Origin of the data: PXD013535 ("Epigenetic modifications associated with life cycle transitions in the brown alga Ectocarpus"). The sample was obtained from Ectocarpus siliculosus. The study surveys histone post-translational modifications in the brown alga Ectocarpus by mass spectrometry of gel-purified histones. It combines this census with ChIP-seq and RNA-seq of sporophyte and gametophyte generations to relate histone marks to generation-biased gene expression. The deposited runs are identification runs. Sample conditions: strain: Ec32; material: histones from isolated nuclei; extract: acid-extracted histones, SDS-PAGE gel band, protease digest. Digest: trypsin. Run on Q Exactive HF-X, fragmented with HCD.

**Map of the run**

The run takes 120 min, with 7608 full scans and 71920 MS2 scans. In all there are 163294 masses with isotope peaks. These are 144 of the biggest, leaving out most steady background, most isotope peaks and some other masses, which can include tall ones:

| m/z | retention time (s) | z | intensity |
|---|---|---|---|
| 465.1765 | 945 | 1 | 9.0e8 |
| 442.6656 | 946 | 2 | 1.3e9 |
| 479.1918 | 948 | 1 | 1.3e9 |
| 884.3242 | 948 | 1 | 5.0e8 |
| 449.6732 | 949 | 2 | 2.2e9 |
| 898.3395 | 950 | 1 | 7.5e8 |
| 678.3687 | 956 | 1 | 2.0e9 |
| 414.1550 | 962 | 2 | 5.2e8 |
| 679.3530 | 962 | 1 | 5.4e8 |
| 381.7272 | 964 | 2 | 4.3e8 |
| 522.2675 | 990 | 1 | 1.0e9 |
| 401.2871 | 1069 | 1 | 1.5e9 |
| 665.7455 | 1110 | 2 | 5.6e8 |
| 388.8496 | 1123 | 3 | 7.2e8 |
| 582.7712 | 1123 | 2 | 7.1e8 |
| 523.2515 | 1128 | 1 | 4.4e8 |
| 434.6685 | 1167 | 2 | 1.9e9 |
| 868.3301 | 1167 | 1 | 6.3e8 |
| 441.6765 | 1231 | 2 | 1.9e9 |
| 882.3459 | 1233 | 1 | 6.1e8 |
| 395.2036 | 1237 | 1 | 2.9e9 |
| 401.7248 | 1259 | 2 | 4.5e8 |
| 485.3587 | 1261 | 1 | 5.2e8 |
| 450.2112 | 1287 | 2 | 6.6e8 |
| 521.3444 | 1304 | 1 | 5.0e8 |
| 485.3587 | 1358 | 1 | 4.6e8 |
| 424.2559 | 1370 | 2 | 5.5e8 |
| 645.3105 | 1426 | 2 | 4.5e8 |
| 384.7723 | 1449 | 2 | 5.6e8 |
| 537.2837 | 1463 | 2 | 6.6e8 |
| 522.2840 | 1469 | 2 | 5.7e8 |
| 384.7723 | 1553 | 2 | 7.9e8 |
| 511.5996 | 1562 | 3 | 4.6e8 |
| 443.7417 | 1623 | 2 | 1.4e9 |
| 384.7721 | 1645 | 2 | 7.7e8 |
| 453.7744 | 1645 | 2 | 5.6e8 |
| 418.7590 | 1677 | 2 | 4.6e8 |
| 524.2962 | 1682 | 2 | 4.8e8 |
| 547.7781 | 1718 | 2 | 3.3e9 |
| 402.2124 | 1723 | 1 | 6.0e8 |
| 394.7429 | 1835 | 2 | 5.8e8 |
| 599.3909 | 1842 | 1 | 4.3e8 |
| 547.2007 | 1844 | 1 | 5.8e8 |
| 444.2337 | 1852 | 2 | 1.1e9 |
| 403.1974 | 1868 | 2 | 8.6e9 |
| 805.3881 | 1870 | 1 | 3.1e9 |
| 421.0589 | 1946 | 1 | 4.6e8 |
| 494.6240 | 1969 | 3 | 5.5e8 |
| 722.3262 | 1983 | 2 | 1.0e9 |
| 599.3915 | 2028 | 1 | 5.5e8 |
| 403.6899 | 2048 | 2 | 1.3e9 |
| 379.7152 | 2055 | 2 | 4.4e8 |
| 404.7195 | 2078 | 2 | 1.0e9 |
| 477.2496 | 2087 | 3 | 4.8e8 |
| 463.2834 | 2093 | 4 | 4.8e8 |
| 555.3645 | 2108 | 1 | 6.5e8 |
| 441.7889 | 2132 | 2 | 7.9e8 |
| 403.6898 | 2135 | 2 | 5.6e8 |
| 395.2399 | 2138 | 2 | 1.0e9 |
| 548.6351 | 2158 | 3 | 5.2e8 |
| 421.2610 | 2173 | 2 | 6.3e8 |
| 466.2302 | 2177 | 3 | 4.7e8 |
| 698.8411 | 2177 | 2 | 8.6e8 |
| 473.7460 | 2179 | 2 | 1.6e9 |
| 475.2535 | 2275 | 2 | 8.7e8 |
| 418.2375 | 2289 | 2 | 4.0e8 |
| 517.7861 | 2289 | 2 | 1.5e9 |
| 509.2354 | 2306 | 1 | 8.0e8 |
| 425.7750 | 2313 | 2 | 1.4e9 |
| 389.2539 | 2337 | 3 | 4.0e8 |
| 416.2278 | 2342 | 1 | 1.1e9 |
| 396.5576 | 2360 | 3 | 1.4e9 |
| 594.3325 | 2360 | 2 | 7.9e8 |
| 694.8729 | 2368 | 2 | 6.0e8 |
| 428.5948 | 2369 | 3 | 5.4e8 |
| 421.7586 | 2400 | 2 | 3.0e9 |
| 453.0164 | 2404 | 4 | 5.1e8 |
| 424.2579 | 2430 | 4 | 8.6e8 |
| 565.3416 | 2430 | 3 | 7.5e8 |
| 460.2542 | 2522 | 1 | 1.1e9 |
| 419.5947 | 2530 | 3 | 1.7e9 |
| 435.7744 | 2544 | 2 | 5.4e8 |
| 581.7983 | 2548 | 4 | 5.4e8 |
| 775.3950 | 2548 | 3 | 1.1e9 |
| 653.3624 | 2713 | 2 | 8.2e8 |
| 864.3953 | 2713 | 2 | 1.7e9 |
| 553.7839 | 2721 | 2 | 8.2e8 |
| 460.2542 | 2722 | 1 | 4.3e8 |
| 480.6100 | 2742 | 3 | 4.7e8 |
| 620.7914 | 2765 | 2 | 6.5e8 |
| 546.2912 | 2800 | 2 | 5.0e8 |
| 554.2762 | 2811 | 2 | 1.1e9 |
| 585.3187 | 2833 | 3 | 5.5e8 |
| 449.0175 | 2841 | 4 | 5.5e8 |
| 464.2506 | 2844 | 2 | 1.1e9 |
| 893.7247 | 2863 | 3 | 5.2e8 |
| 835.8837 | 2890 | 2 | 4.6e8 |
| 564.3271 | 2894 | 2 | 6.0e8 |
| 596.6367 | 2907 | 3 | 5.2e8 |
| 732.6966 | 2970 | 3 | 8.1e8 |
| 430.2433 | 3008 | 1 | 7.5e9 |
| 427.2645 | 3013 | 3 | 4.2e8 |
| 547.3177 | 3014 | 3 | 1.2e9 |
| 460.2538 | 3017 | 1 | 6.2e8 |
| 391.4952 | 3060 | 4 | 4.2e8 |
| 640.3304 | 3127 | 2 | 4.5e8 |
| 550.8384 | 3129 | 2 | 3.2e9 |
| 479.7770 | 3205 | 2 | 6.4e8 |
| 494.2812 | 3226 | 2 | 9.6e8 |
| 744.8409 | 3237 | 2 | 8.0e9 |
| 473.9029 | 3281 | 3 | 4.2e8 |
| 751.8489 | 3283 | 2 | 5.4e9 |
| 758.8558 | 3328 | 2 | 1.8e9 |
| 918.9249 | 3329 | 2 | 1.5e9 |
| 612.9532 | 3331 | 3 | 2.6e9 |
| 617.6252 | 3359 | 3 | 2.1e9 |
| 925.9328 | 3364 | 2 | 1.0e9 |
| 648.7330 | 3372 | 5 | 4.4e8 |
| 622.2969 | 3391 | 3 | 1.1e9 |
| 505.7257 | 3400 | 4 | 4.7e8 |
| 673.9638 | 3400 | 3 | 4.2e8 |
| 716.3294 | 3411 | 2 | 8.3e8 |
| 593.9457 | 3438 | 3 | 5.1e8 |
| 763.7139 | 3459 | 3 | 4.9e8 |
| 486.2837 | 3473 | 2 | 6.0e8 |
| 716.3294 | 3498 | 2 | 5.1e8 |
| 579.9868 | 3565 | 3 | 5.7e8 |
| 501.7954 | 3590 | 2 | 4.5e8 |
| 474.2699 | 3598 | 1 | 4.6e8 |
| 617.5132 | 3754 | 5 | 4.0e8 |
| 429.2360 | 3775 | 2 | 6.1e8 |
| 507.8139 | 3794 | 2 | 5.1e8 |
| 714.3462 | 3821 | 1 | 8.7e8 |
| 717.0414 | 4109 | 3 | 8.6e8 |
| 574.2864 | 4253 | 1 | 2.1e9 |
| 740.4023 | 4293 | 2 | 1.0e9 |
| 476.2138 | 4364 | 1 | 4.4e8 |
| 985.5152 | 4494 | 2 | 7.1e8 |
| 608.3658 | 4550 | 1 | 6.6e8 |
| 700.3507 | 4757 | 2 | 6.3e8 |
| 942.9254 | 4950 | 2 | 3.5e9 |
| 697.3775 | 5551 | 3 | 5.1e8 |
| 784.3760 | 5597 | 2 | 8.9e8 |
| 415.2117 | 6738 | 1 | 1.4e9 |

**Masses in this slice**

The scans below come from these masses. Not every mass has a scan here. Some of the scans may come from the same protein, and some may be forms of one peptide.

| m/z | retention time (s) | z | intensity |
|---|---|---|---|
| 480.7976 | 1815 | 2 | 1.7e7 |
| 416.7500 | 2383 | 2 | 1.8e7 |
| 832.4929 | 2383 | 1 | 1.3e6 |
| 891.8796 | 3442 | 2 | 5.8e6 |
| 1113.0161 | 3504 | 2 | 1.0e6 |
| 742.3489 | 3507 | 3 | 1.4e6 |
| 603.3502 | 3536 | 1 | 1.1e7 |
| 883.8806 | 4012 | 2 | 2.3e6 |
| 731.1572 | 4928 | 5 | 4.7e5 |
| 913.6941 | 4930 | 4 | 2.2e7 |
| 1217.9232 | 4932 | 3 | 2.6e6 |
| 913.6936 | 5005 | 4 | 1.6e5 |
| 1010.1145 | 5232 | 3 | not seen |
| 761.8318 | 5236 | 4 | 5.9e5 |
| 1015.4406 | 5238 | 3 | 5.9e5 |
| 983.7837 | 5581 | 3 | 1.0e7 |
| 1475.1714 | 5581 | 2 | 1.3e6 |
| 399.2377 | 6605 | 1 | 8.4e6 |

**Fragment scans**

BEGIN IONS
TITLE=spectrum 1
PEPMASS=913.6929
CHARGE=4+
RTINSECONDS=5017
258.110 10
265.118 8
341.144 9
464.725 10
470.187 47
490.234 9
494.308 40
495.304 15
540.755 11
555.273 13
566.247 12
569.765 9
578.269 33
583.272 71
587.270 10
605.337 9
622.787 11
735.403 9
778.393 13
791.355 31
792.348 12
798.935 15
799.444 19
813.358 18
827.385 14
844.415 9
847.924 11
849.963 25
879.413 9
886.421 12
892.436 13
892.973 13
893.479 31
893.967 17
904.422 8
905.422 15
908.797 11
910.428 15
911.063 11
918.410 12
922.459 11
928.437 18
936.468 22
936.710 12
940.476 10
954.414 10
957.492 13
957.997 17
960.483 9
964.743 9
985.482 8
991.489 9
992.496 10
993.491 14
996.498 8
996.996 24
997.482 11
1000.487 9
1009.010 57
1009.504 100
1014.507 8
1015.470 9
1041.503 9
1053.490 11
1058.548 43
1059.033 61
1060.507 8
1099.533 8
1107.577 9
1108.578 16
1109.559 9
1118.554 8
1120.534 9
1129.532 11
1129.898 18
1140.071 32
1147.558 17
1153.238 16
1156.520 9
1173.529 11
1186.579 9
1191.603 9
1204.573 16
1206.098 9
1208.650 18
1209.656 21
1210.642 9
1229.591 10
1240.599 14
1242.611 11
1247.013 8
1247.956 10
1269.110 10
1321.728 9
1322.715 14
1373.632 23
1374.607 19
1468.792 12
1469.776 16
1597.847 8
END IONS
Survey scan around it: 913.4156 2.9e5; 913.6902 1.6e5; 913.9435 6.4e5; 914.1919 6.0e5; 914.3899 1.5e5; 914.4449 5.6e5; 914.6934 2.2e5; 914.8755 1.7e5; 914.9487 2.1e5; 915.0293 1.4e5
Top hit: NPEEIPFTSTGAEYVCESTGAFLTEEKVQPHLK
P(correct): 98%
Protein: Glyceraldehyde-3-phosphate dehydrogenase (GAP, D7FSU9)
Peak assignments: {"341.14": "b3", "470.19": "b4", "494.31": "y4", "555.27": "a5", "566.25": "b5-NH3", "583.27": "b5", "605.34": "y5-NH3", "798.94": "y14²⁺", "827.39": "b7", "892.97": "y16²⁺", "910.43": "b8-H2O", "928.44": "b8", "957.49": "y17²⁺", "958.00": "y17²⁺ M+1", "991.49": "y27³⁺", "997.48": "b9-H2O", "1000.49": "y18-NH3²⁺", "1009.01": "y18²⁺", "1009.50": "y18²⁺ M+1", "1015.47": "b9", "1058.55": "y19²⁺", "1140.07": "y20²⁺", "1147.56": "y31³⁺", "1156.52": "b11-NH3", "1173.53": "b11", "1204.57": "y21²⁺", "1208.65": "y10", "1209.66": "y10 M+1", "1321.73": "y11", "1373.63": "b13", "1468.79": "y12"}

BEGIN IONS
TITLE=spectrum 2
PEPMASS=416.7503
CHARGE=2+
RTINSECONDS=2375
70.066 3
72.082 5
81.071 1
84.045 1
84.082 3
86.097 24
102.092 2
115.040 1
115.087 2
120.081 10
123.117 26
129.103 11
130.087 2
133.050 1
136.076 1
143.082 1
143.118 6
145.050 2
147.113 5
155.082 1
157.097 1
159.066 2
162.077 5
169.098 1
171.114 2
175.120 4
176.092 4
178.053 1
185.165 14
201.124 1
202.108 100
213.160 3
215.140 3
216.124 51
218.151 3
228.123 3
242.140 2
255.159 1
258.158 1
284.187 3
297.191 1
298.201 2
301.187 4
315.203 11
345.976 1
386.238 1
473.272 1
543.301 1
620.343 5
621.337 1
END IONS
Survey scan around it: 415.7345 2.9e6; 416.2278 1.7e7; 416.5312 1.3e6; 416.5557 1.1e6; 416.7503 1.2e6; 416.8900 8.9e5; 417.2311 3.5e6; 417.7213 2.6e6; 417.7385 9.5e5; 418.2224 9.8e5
Top hit: IVFSAPAK
P(correct): 99%
Protein: Glyceraldehyde-3-phosphate dehydrogenase (GAP, D7FSU9)
Peak assignments: {"70.07": "imm P", "72.08": "imm V", "84.08": "imm K-NH3", "86.10": "imm L/I", "120.08": "imm F", "129.10": "y1-H2O", "130.09": "y1-NH3", "147.11": "y1", "185.17": "a2", "201.12": "y2-NH3", "213.16": "b2", "218.15": "y2", "297.19": "y3-H2O", "315.20": "y3", "386.24": "y4", "473.27": "y5", "620.34": "y6"}

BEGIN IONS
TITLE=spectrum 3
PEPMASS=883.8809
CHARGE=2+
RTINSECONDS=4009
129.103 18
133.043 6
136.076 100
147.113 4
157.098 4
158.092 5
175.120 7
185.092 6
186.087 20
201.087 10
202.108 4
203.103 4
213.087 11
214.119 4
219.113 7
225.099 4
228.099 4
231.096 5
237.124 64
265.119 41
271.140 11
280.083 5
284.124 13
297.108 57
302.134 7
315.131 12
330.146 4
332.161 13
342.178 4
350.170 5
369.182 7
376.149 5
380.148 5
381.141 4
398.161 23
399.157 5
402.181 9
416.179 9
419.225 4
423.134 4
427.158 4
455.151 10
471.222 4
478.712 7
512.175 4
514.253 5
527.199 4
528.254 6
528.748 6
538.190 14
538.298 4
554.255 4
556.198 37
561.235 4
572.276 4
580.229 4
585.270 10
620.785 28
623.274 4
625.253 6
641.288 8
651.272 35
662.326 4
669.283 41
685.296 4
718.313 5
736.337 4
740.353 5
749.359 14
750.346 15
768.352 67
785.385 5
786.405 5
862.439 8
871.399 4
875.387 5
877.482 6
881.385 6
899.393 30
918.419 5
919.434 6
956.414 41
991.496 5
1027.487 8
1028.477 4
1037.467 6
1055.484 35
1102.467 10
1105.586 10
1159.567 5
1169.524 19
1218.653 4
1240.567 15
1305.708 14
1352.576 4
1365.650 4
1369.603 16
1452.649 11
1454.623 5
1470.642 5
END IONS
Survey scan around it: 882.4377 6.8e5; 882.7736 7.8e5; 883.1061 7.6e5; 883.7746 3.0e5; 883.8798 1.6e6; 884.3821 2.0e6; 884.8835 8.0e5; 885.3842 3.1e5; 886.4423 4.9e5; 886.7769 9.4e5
Top hit: DDSHTIVMGVNAETYD
P(correct): 99%
Protein: Glyceraldehyde-3-phosphate dehydrogenase (GAP, D7FSU9)
Peak assignments: {"129.10": "int(GV-CO)", "136.08": "imm Y", "157.10": "int(GV)", "158.09": "int(NA-CO)", "186.09": "int(NA)", "201.09": "int(AE)", "203.10": "int(ET-CO)", "213.09": "int(ET-H2O)", "214.12": "int(VN)", "225.10": "int(SH)", "231.10": "int(ET)", "237.12": "int(TY-CO)", "265.12": "int(TY)", "271.14": "int(GVN)", "284.12": "int(AET-H2O)", "297.11": "y2", "302.13": "int(AET)", "315.13": "int(NAE)", "342.18": "int(GVNA)", "380.15": "y3-H2O", "398.16": "y3", "402.18": "int(MGVN)", "416.18": "int(NAET)", "427.16": "a4", "455.15": "b4", "478.71": "b9²⁺", "527.20": "y4", "538.19": "b5-H2O", "556.20": "b5", "580.23": "y5-H2O", "585.27": "b11²⁺", "620.79": "b12²⁺", "641.29": "a6", "651.27": "b6-H2O", "669.28": "b6", "740.35": "a7", "750.35": "b7-H2O", "768.35": "b7", "871.40": "a8", "881.39": "b8-H2O", "899.39": "b8", "956.41": "b9", "1027.49": "a10", "1037.47": "b10-H2O", "1055.48": "b10", "1169.52": "b11", "1240.57": "b12", "1352.58": "b13-NH3", "1369.60": "b13", "1452.65": "b14-H2O", "1470.64": "b14"}

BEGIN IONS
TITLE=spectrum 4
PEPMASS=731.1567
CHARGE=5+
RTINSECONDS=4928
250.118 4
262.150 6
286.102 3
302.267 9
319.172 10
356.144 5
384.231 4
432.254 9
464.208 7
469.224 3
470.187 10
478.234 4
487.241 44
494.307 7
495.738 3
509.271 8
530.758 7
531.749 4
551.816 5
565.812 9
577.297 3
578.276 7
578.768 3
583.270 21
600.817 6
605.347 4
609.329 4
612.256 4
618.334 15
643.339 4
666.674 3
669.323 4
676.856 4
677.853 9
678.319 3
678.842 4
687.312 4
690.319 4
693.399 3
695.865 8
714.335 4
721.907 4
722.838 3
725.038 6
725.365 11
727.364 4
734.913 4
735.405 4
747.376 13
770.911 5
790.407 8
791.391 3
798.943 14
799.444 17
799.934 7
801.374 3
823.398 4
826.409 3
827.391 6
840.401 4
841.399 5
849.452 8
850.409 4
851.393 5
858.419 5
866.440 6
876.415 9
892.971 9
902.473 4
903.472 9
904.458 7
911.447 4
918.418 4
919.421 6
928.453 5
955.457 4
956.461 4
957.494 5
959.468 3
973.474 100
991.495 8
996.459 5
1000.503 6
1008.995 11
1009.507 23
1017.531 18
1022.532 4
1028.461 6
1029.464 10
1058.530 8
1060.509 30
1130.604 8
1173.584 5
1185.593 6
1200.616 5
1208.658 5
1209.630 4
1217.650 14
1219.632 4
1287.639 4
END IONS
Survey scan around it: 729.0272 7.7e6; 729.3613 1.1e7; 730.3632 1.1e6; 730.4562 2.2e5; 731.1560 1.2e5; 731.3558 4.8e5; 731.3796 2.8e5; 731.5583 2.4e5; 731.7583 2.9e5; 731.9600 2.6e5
Same neutral mass as scan 1, at another charge. The peaks in common include that scan's y4, y10, y14²⁺, y16²⁺, y17²⁺, y18²⁺, y19²⁺ and y27³⁺.
Top hit: NPEEIPFTSTGAEYVCESTGAFLTEEKVQPHLK
P(correct): 90%
Protein: Glyceraldehyde-3-phosphate dehydrogenase (GAP, D7FSU9)
Peak assignments: {"470.19": "b4", "494.31": "y4", "583.27": "b5", "605.35": "y5-NH3", "734.91": "y12²⁺", "798.94": "y14²⁺", "799.44": "y14²⁺ M+1", "827.39": "b7", "849.45": "y15²⁺", "892.97": "y16²⁺", "928.45": "b8", "957.49": "y17²⁺", "991.50": "y27³⁺", "1000.50": "y18-NH3²⁺", "1009.00": "y18²⁺", "1058.53": "y19²⁺", "1208.66": "y10"}

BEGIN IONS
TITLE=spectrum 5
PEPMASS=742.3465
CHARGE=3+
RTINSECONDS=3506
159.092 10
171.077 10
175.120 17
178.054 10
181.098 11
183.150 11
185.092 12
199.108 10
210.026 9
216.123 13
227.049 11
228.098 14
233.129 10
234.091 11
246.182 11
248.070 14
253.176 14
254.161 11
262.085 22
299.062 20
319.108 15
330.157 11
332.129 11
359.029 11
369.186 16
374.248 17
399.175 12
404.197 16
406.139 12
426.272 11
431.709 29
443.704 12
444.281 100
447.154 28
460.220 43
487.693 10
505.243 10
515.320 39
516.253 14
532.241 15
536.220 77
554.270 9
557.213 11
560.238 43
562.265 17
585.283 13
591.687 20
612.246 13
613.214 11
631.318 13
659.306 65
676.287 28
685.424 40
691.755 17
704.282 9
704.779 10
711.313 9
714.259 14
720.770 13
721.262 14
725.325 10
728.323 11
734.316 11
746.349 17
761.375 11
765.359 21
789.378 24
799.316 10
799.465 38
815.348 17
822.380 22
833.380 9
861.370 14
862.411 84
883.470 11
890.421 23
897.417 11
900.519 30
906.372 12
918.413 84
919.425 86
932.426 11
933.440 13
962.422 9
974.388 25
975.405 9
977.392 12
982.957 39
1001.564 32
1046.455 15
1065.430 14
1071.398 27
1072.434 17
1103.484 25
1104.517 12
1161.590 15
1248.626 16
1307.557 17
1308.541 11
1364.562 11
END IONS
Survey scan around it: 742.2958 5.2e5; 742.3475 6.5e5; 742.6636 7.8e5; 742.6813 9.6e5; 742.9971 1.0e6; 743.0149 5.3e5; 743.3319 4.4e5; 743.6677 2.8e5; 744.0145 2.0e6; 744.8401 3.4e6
Top hit: PSM(ox)DLVSC(cam)ASC(cam)TTNGLAPTVK
P(correct): 99%
Protein: Glyceraldehyde-3-phosphate dehydrogenase (GAP, D7FSU9)
Peak assignments: {"185.09": "b2", "246.18": "y2", "319.11": "int(SC(cam)A)", "332.13": "b3", "406.14": "int(SC(cam)AS)", "426.27": "y4-H2O", "444.28": "y4", "447.15": "b4", "460.22": "int(LVSC(cam))", "515.32": "y5", "532.24": "a5", "560.24": "b5", "659.31": "b6", "685.42": "y7", "728.32": "b7-H2O", "799.47": "y8", "900.52": "y9", "906.37": "b8", "1001.56": "y10", "1161.59": "y11", "1248.63": "y12"}

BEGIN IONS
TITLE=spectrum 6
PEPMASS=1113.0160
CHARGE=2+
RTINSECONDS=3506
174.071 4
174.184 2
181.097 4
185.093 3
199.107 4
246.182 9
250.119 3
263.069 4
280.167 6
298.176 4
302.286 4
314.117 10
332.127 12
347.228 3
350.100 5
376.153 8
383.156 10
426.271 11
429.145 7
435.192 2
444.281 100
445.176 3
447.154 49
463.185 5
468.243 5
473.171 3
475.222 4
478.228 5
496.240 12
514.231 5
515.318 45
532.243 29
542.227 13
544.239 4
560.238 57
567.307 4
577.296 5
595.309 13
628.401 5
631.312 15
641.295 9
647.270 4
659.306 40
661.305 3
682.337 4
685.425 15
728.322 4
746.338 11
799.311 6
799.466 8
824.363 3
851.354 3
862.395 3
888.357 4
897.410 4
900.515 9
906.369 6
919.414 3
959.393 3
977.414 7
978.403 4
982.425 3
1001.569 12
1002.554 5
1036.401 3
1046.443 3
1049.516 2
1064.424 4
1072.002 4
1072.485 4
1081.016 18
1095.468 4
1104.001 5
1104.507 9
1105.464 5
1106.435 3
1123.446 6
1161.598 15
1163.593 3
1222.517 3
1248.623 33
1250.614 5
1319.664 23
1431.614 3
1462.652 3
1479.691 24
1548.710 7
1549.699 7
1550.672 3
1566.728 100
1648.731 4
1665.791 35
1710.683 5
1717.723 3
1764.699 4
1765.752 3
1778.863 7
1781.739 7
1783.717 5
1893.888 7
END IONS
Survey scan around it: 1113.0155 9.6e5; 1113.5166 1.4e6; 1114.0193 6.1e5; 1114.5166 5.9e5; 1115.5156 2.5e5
Same neutral mass as scan 5, at another charge and at about the same time. The peaks in common include that scan's y4, y5, y7, y8, y9, y10, y11 and y12.
Top hit: PSM(ox)DLVSC(cam)ASC(cam)TTNGLAPTVK
P(correct): 99%
Protein: Glyceraldehyde-3-phosphate dehydrogenase (GAP, D7FSU9)
Peak assignments: {"181.10": "int(PT-H2O)", "185.09": "b2", "199.11": "int(PT)", "246.18": "y2", "263.07": "int(M(ox)D)", "280.17": "int(PTV-H2O)", "298.18": "int(PTV)", "314.12": "b3-H2O", "332.13": "b3", "347.23": "y3", "350.10": "int(SM(ox)D)", "376.15": "int(M(ox)DL)", "383.16": "b4-CH4SO", "426.27": "y4-H2O", "429.15": "b4-H2O", "444.28": "y4", "447.15": "b4", "463.19": "int(SM(ox)DL)", "475.22": "int(M(ox)DLV)", "496.24": "b5-CH4SO", "515.32": "y5", "532.24": "a5", "542.23": "b5-H2O", "560.24": "b5", "595.31": "b6-CH4SO", "628.40": "y6", "631.31": "a6", "641.30": "b6-H2O", "659.31": "b6", "682.34": "b7-CH4SO", "685.43": "y7", "728.32": "b7-H2O", "746.34": "b7", "799.47": "y8", "888.36": "b8-H2O", "900.52": "y9", "906.37": "b8", "959.39": "b9-H2O", "977.41": "b9", "1001.57": "y10", "1081.02": "prec-CH4SO²⁺", "1104.00": "prec-H2O²⁺", "1104.51": "prec-NH3²⁺", "1161.60": "y11", "1248.62": "y12", "1319.66": "y13", "1462.65": "y14-NH3", "1479.69": "y14", "1548.71": "y15-H2O", "1549.70": "y15-NH3", "1566.73": "y15", "1665.79": "y16", "1778.86": "y17", "1781.74": "b17", "1893.89": "y18"}

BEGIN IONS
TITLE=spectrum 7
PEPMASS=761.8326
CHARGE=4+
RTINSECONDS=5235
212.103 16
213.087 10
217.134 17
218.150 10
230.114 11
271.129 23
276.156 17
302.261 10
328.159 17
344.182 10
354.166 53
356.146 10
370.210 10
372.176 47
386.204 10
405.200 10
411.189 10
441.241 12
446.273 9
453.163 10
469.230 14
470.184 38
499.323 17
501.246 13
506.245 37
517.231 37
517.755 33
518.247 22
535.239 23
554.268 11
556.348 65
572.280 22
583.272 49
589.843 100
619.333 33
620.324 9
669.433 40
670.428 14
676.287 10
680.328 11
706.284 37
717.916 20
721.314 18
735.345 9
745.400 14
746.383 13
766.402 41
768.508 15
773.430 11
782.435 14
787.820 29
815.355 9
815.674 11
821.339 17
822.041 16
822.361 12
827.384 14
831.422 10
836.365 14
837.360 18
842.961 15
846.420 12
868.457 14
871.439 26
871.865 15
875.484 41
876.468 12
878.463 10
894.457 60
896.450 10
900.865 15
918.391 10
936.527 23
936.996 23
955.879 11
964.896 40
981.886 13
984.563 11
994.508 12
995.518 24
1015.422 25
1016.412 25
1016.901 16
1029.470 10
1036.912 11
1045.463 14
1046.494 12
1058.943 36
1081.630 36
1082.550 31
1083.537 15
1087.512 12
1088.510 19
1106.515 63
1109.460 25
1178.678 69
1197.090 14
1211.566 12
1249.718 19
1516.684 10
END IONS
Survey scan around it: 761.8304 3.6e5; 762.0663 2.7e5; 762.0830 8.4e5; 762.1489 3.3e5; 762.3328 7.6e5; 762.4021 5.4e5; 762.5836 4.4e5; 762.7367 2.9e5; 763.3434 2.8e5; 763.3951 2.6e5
Compared with scan 1, the neutral mass is about 607.44 Da lighter. Recurring here: scan 1's b4, b5 and b7. Moved by the same mass, divided by the ion's charge: scan 1's y21²⁺ to 900.87 (y15²⁺ here).
Top hit: NPEEIPFTSTGAEYVC(cam)ESTGAFLTEEK, carrying a calcium ion in place of two protons (+37.947 Da) at an undetermined site
P(correct): 90%
Protein: Glyceraldehyde-3-phosphate dehydrogenase (GAP, D7FSU9)
Peak assignments: {"212.10": "b2", "230.11": "int(TGA)", "276.16": "y2", "344.18": "int(LTE)", "354.17": "int(EEI-H2O)", "356.15": "int(PEE)", "372.18": "int(EEI)", "405.20": "y3", "453.16": "b4-NH3", "469.23": "int(PEEI)", "470.18": "b4", "506.25": "y4", "583.27": "b5", "619.33": "y5", "680.33": "b6", "766.40": "y6", "827.38": "b7", "894.46": "y8", "900.87": "y15²⁺", "955.88": "y17-H2O²⁺", "964.90": "y17²⁺", "995.52": "y9", "1015.42": "y18²⁺", "1058.94": "y19²⁺", "1082.55": "y10", "1109.46": "y20²⁺", "1211.57": "y11"}

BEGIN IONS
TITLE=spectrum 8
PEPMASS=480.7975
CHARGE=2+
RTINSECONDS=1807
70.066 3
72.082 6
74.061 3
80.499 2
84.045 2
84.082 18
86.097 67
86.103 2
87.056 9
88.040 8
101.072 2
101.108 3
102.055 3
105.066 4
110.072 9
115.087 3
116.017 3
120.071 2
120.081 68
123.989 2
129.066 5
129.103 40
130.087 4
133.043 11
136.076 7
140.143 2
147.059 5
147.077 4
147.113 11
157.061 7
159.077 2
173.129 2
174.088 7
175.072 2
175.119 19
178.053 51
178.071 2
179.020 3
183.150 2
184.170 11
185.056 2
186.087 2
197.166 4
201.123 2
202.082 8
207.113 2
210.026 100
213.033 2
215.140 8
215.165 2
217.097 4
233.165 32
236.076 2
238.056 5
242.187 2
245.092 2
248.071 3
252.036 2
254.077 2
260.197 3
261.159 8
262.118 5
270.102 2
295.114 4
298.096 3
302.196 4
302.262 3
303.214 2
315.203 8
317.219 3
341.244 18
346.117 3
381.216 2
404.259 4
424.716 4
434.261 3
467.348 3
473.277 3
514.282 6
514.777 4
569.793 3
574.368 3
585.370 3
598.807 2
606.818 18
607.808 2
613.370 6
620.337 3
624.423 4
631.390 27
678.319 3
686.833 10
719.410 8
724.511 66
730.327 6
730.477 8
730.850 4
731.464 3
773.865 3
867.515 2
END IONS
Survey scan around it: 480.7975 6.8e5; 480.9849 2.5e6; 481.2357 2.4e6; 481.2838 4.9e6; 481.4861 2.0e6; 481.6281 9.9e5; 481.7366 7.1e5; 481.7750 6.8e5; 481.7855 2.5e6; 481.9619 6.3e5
Compared with scan 2, this peptide measures about 128.09 Da heavier. The peaks in common include that scan's y1, y3, y5 and y6.
Top hit: KIVFSAPAK
P(correct): 98%
Protein: Glyceraldehyde-3-phosphate dehydrogenase (GAP, D7FSU9)
Peak assignments: {"70.07": "imm P", "72.08": "imm V", "84.08": "imm K-NH3", "86.10": "imm L/I", "101.11": "a1", "120.08": "imm F", "129.10": "y1-H2O", "130.09": "y1-NH3", "147.11": "y1", "201.12": "y2-NH3", "242.19": "b2", "315.20": "y3", "473.28": "y5", "620.34": "y6", "719.41": "y7"}

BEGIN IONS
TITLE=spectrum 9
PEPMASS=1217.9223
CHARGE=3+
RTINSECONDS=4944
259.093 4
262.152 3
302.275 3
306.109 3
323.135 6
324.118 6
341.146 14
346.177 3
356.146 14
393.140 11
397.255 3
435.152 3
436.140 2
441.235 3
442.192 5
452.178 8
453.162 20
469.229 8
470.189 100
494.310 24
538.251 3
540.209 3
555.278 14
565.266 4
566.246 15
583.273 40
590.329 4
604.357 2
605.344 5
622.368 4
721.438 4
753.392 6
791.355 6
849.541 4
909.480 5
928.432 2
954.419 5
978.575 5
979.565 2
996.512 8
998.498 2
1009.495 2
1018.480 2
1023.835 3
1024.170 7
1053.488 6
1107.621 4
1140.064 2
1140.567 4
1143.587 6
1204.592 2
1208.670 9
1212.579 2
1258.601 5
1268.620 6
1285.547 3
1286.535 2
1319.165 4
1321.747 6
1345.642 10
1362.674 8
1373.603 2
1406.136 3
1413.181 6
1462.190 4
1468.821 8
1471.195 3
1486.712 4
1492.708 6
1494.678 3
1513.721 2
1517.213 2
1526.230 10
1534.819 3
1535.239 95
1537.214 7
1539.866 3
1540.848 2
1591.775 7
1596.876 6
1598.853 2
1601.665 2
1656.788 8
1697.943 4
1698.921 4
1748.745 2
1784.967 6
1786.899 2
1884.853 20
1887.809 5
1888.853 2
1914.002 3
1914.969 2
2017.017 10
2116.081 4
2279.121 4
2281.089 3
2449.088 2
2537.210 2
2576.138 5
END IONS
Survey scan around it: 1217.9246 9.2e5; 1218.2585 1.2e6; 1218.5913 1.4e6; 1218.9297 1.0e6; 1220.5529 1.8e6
The same neutral mass as scan 4, at another charge and at about the same time. The peaks in common include scan 4's b4, b5, b8, y4 and y10.
Top hit: NPEEIPFTSTGAEYVCESTGAFLTEEKVQPHLK
P(correct): 99%
Protein: Glyceraldehyde-3-phosphate dehydrogenase (GAP, D7FSU9)
Peak assignments: {"259.09": "int(EE)", "323.14": "b3-H2O", "324.12": "b3-NH3", "341.15": "b3", "346.18": "int(PFT)", "356.15": "int(PEE)", "397.26": "y3", "442.19": "a4", "452.18": "b4-H2O", "453.16": "b4-NH3", "469.23": "int(PEEI)", "470.19": "b4", "494.31": "y4", "555.28": "a5", "565.27": "b5-H2O", "566.25": "b5-NH3", "583.27": "b5", "605.34": "y5-NH3", "622.37": "y5", "721.44": "y6", "849.54": "y7", "928.43": "b8", "978.58": "y8", "1107.62": "y9", "1140.06": "y20²⁺", "1140.57": "y20²⁺ M+1", "1204.59": "y21²⁺", "1208.67": "y10", "1268.62": "y23²⁺", "1319.17": "y24²⁺", "1321.75": "y11", "1362.67": "y25²⁺", "1373.60": "b13", "1413.18": "y26²⁺", "1468.82": "y12", "1486.71": "y27²⁺", "1526.23": "y28-H2O²⁺", "1535.24": "y28²⁺", "1539.87": "y13", "1591.78": "y29²⁺", "1596.88": "y14", "1697.94": "y15", "1784.97": "y16", "1914.00": "y17", "2017.02": "y18", "2116.08": "y19", "2279.12": "y20"}

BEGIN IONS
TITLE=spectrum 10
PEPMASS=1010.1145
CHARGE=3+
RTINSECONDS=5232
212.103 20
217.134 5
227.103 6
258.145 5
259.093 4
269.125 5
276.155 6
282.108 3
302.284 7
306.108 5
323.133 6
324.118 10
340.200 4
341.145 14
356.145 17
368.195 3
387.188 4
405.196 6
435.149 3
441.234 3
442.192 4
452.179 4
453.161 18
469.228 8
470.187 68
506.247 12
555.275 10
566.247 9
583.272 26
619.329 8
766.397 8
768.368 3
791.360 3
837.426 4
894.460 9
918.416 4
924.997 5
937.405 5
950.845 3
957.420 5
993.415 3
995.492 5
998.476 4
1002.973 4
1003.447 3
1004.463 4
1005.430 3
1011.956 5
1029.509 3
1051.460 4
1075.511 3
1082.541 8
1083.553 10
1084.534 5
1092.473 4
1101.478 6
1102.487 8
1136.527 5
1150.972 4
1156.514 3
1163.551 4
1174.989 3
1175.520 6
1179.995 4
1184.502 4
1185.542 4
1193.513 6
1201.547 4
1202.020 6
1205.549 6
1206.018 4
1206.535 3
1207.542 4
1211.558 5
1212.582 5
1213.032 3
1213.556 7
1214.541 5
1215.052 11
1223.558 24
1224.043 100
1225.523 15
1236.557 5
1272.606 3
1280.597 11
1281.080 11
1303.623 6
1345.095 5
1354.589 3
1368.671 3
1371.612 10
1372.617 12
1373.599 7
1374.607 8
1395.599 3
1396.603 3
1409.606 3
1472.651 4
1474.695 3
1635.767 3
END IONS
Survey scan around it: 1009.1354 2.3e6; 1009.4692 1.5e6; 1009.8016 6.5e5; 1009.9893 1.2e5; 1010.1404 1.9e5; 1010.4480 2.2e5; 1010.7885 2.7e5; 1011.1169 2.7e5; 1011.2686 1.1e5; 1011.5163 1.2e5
Against scan 7, the neutral mass is about 15.98 Da lighter. Shared peaks include scan 7's y2, y3, y4, y5, y6, y8, y10 and y11. Moved by the same mass, divided by the ion's charge: that scan's y20²⁺ to 1101.48.
Top hit: NPEEIPFTSTGAEYVC(cam)ESTGAFLTEEK with a sodium ion in place of a proton (+21.982 Da) (unlocalised)
P(correct): 90%
Protein: Glyceraldehyde-3-phosphate dehydrogenase (GAP, D7FSU9)
Peak assignments: {"212.10": "b2", "227.10": "int(PE)", "258.15": "y2-H2O", "259.09": "int(EE)", "276.16": "y2", "323.13": "b3-H2O", "324.12": "b3-NH3", "341.15": "b3", "356.15": "int(PEE)", "387.19": "y3-H2O", "405.20": "y3", "442.19": "a4", "452.18": "b4-H2O", "453.16": "b4-NH3", "469.23": "int(PEEI)", "470.19": "b4", "506.25": "y4", "555.28": "a5", "566.25": "b5-NH3", "583.27": "b5", "619.33": "y5", "766.40": "y6", "837.43": "y7", "894.46": "y8", "995.49": "y9", "1082.54": "y10", "1083.55": "y10 M+1", "1092.47": "y20-H2O²⁺", "1101.48": "y20²⁺", "1156.51": "b11-NH3", "1211.56": "y11", "1214.54": "y22-H2O²⁺", "1215.05": "y22-H2O²⁺ M+1", "1223.56": "y22²⁺", "1354.59": "y12-NH3", "1371.61": "y12", "1372.62": "y12 M+1", "1395.60": "b13", "1396.60": "b13 M+1"}

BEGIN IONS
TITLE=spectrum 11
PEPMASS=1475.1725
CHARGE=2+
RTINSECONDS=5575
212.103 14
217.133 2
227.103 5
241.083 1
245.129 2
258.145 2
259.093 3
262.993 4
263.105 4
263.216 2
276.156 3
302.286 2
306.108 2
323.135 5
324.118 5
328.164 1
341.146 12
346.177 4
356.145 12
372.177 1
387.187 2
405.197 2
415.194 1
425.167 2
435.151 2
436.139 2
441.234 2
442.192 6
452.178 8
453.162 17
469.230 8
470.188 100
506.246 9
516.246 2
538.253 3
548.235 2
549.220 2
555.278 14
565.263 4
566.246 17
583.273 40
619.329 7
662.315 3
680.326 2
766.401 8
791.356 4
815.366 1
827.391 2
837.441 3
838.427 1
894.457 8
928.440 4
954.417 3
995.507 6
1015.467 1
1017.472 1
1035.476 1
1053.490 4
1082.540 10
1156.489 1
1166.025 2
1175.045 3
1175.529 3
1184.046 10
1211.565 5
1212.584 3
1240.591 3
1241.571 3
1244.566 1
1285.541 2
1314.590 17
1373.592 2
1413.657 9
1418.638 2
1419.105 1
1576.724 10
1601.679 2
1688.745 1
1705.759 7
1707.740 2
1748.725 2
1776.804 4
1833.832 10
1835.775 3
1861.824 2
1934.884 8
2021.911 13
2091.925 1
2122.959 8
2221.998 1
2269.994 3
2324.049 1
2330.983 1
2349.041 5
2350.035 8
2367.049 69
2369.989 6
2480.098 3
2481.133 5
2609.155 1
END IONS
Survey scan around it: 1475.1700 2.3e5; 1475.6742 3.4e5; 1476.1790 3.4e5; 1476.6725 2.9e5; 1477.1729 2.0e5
Against scan 10, the neutral mass is about 78.99 Da lighter. Shared peaks include that scan's y4, y5, y6, y7, y8, y9, y10 and y11. Shifted by that mass, divided by the ion's charge: scan 10's y22²⁺ to 1184.05.
Top hit: NPEEIPFTSTGAEYVCESTGAFLTEEK
P(correct): 99%
Protein: Glyceraldehyde-3-phosphate dehydrogenase (GAP, D7FSU9)
Peak assignments: {"212.10": "b2", "217.13": "int(PF-CO)", "227.10": "int(PE)", "241.08": "int(EE-H2O)", "245.13": "int(PF)", "258.15": "y2-H2O", "259.09": "int(EE)", "276.16": "y2", "323.14": "b3-H2O", "324.12": "b3-NH3", "328.16": "int(PFT-H2O)", "341.15": "b3", "346.18": "int(PFT)", "356.15": "int(PEE)", "372.18": "int(EEI)", "387.19": "y3-H2O", "405.20": "y3", "442.19": "a4", "452.18": "b4-H2O", "453.16": "b4-NH3", "469.23": "int(PEEI)", "470.19": "b4", "506.25": "y4", "555.28": "a5", "565.26": "b5-H2O", "566.25": "b5-NH3", "583.27": "b5", "619.33": "y5", "662.32": "b6-H2O", "680.33": "b6", "766.40": "y6", "827.39": "b7", "837.44": "y7", "894.46": "y8", "928.44": "b8", "995.51": "y9", "1015.47": "b9", "1082.54": "y10", "1175.05": "y22-H2O²⁺", "1175.53": "y22-NH3²⁺", "1184.05": "y22²⁺", "1211.57": "y11", "1240.59": "y23²⁺", "1244.57": "b12", "1314.59": "y12", "1413.66": "y13", "1576.72": "y14", "1688.75": "y15-NH3", "1705.76": "y15", "1776.80": "y16", "1833.83": "y17", "1934.88": "y18", "2021.91": "y19", "2122.96": "y20", "2269.99": "y21", "2330.98": "b22", "2349.04": "y22-H2O", "2350.04": "y22-NH3", "2367.05": "y22", "2609.16": "y24"}

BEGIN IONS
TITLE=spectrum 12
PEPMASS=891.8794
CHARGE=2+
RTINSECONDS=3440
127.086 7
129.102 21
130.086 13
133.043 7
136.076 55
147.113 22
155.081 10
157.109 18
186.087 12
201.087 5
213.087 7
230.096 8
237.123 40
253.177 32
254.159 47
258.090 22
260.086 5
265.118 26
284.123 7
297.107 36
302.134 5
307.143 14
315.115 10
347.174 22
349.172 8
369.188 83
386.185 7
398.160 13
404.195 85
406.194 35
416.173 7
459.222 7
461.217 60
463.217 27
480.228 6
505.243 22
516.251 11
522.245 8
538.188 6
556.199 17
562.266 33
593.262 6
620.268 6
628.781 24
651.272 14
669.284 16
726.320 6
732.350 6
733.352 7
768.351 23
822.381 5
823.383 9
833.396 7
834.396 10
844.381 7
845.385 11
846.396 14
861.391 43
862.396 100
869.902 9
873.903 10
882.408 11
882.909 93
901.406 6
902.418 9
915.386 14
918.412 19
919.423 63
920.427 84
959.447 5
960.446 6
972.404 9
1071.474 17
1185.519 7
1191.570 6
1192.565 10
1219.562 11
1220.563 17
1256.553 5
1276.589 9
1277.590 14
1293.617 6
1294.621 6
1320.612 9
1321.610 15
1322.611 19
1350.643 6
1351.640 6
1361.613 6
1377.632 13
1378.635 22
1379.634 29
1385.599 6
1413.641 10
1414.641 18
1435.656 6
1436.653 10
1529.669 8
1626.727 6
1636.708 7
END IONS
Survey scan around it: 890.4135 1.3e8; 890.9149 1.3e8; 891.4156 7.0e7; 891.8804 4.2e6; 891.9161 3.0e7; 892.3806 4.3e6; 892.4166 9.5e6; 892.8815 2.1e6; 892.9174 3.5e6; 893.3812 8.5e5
Relative to scan 3, this peptide measures about 16.00 Da heavier. The peaks in common include scan 3's b5, b6, b7 and y2. Shifted by that mass, divided by the ion's charge: scan 3's b8 to 915.39, b9 to 972.40, b10 to 1071.47, b11 to 1185.52, b11²⁺ to 593.26.
Top hit: DDSHTIVM(ox)GVNAETYD
P(correct): 90%
Protein: Glyceraldehyde-3-phosphate dehydrogenase (GAP, D7FSU9)
Peak assignments: {"136.08": "imm Y", "297.11": "y2", "538.19": "b5-H2O", "556.20": "b5", "593.26": "b11²⁺", "620.27": "b12-NH3²⁺", "628.78": "b12²⁺", "651.27": "b6-H2O", "669.28": "b6", "768.35": "b7", "915.39": "b8", "972.40": "b9", "1071.47": "b10", "1185.52": "b11", "1192.57": "b12-CH4SO", "1256.55": "b12", "1385.60": "b13"}

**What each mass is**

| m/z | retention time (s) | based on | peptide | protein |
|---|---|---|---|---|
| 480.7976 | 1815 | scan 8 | KIVFSAPAK | GAP |
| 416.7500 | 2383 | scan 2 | IVFSAPAK | GAP |
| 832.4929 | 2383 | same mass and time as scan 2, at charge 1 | IVFSAPAK | GAP |
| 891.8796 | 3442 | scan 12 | DDSHTIVM(ox)GVNAETYD | GAP |
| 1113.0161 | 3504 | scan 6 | PSM(ox)DLVSC(cam)ASC(cam)TTNGLAPTVK | GAP |
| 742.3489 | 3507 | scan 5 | PSM(ox)DLVSC(cam)ASC(cam)TTNGLAPTVK | GAP |
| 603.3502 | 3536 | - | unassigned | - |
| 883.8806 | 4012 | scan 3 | DDSHTIVMGVNAETYD | GAP |
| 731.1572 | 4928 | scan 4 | NPEEIPFTSTGAEYVCESTGAFLTEEKVQPHLK | GAP |
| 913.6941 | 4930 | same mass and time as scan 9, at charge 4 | NPEEIPFTSTGAEYVCESTGAFLTEEKVQPHLK | GAP |
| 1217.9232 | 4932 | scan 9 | NPEEIPFTSTGAEYVCESTGAFLTEEKVQPHLK | GAP |
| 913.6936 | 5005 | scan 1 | NPEEIPFTSTGAEYVCESTGAFLTEEKVQPHLK | GAP |
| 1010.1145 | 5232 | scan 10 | NPEEIPFTSTGAEYVC(cam)ESTGAFLTEEK with a sodium ion in place of a proton (+21.982 Da) (unlocalised) | GAP |
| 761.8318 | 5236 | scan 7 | NPEEIPFTSTGAEYVC(cam)ESTGAFLTEEK with a calcium ion in place of two protons (+37.947 Da); the site is not settled | GAP |
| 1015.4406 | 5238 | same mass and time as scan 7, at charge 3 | NPEEIPFTSTGAEYVC(cam)ESTGAFLTEEK and a calcium ion in place of two protons (+37.947 Da), position not fixed by the fragments | GAP |
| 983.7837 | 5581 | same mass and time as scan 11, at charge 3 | NPEEIPFTSTGAEYVCESTGAFLTEEK | GAP |
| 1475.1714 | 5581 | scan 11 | NPEEIPFTSTGAEYVCESTGAFLTEEK | GAP |
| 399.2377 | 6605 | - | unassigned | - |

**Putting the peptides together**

- Scans 1, 2, 3, 4, 5, 6, 7, 8, 9, 10, 11 and 12: 6 peptides of Glyceraldehyde-3-phosphate dehydrogenase (GAP, D7FSU9). These scans cover residues 122-154 and 159-204 of its 385 residues.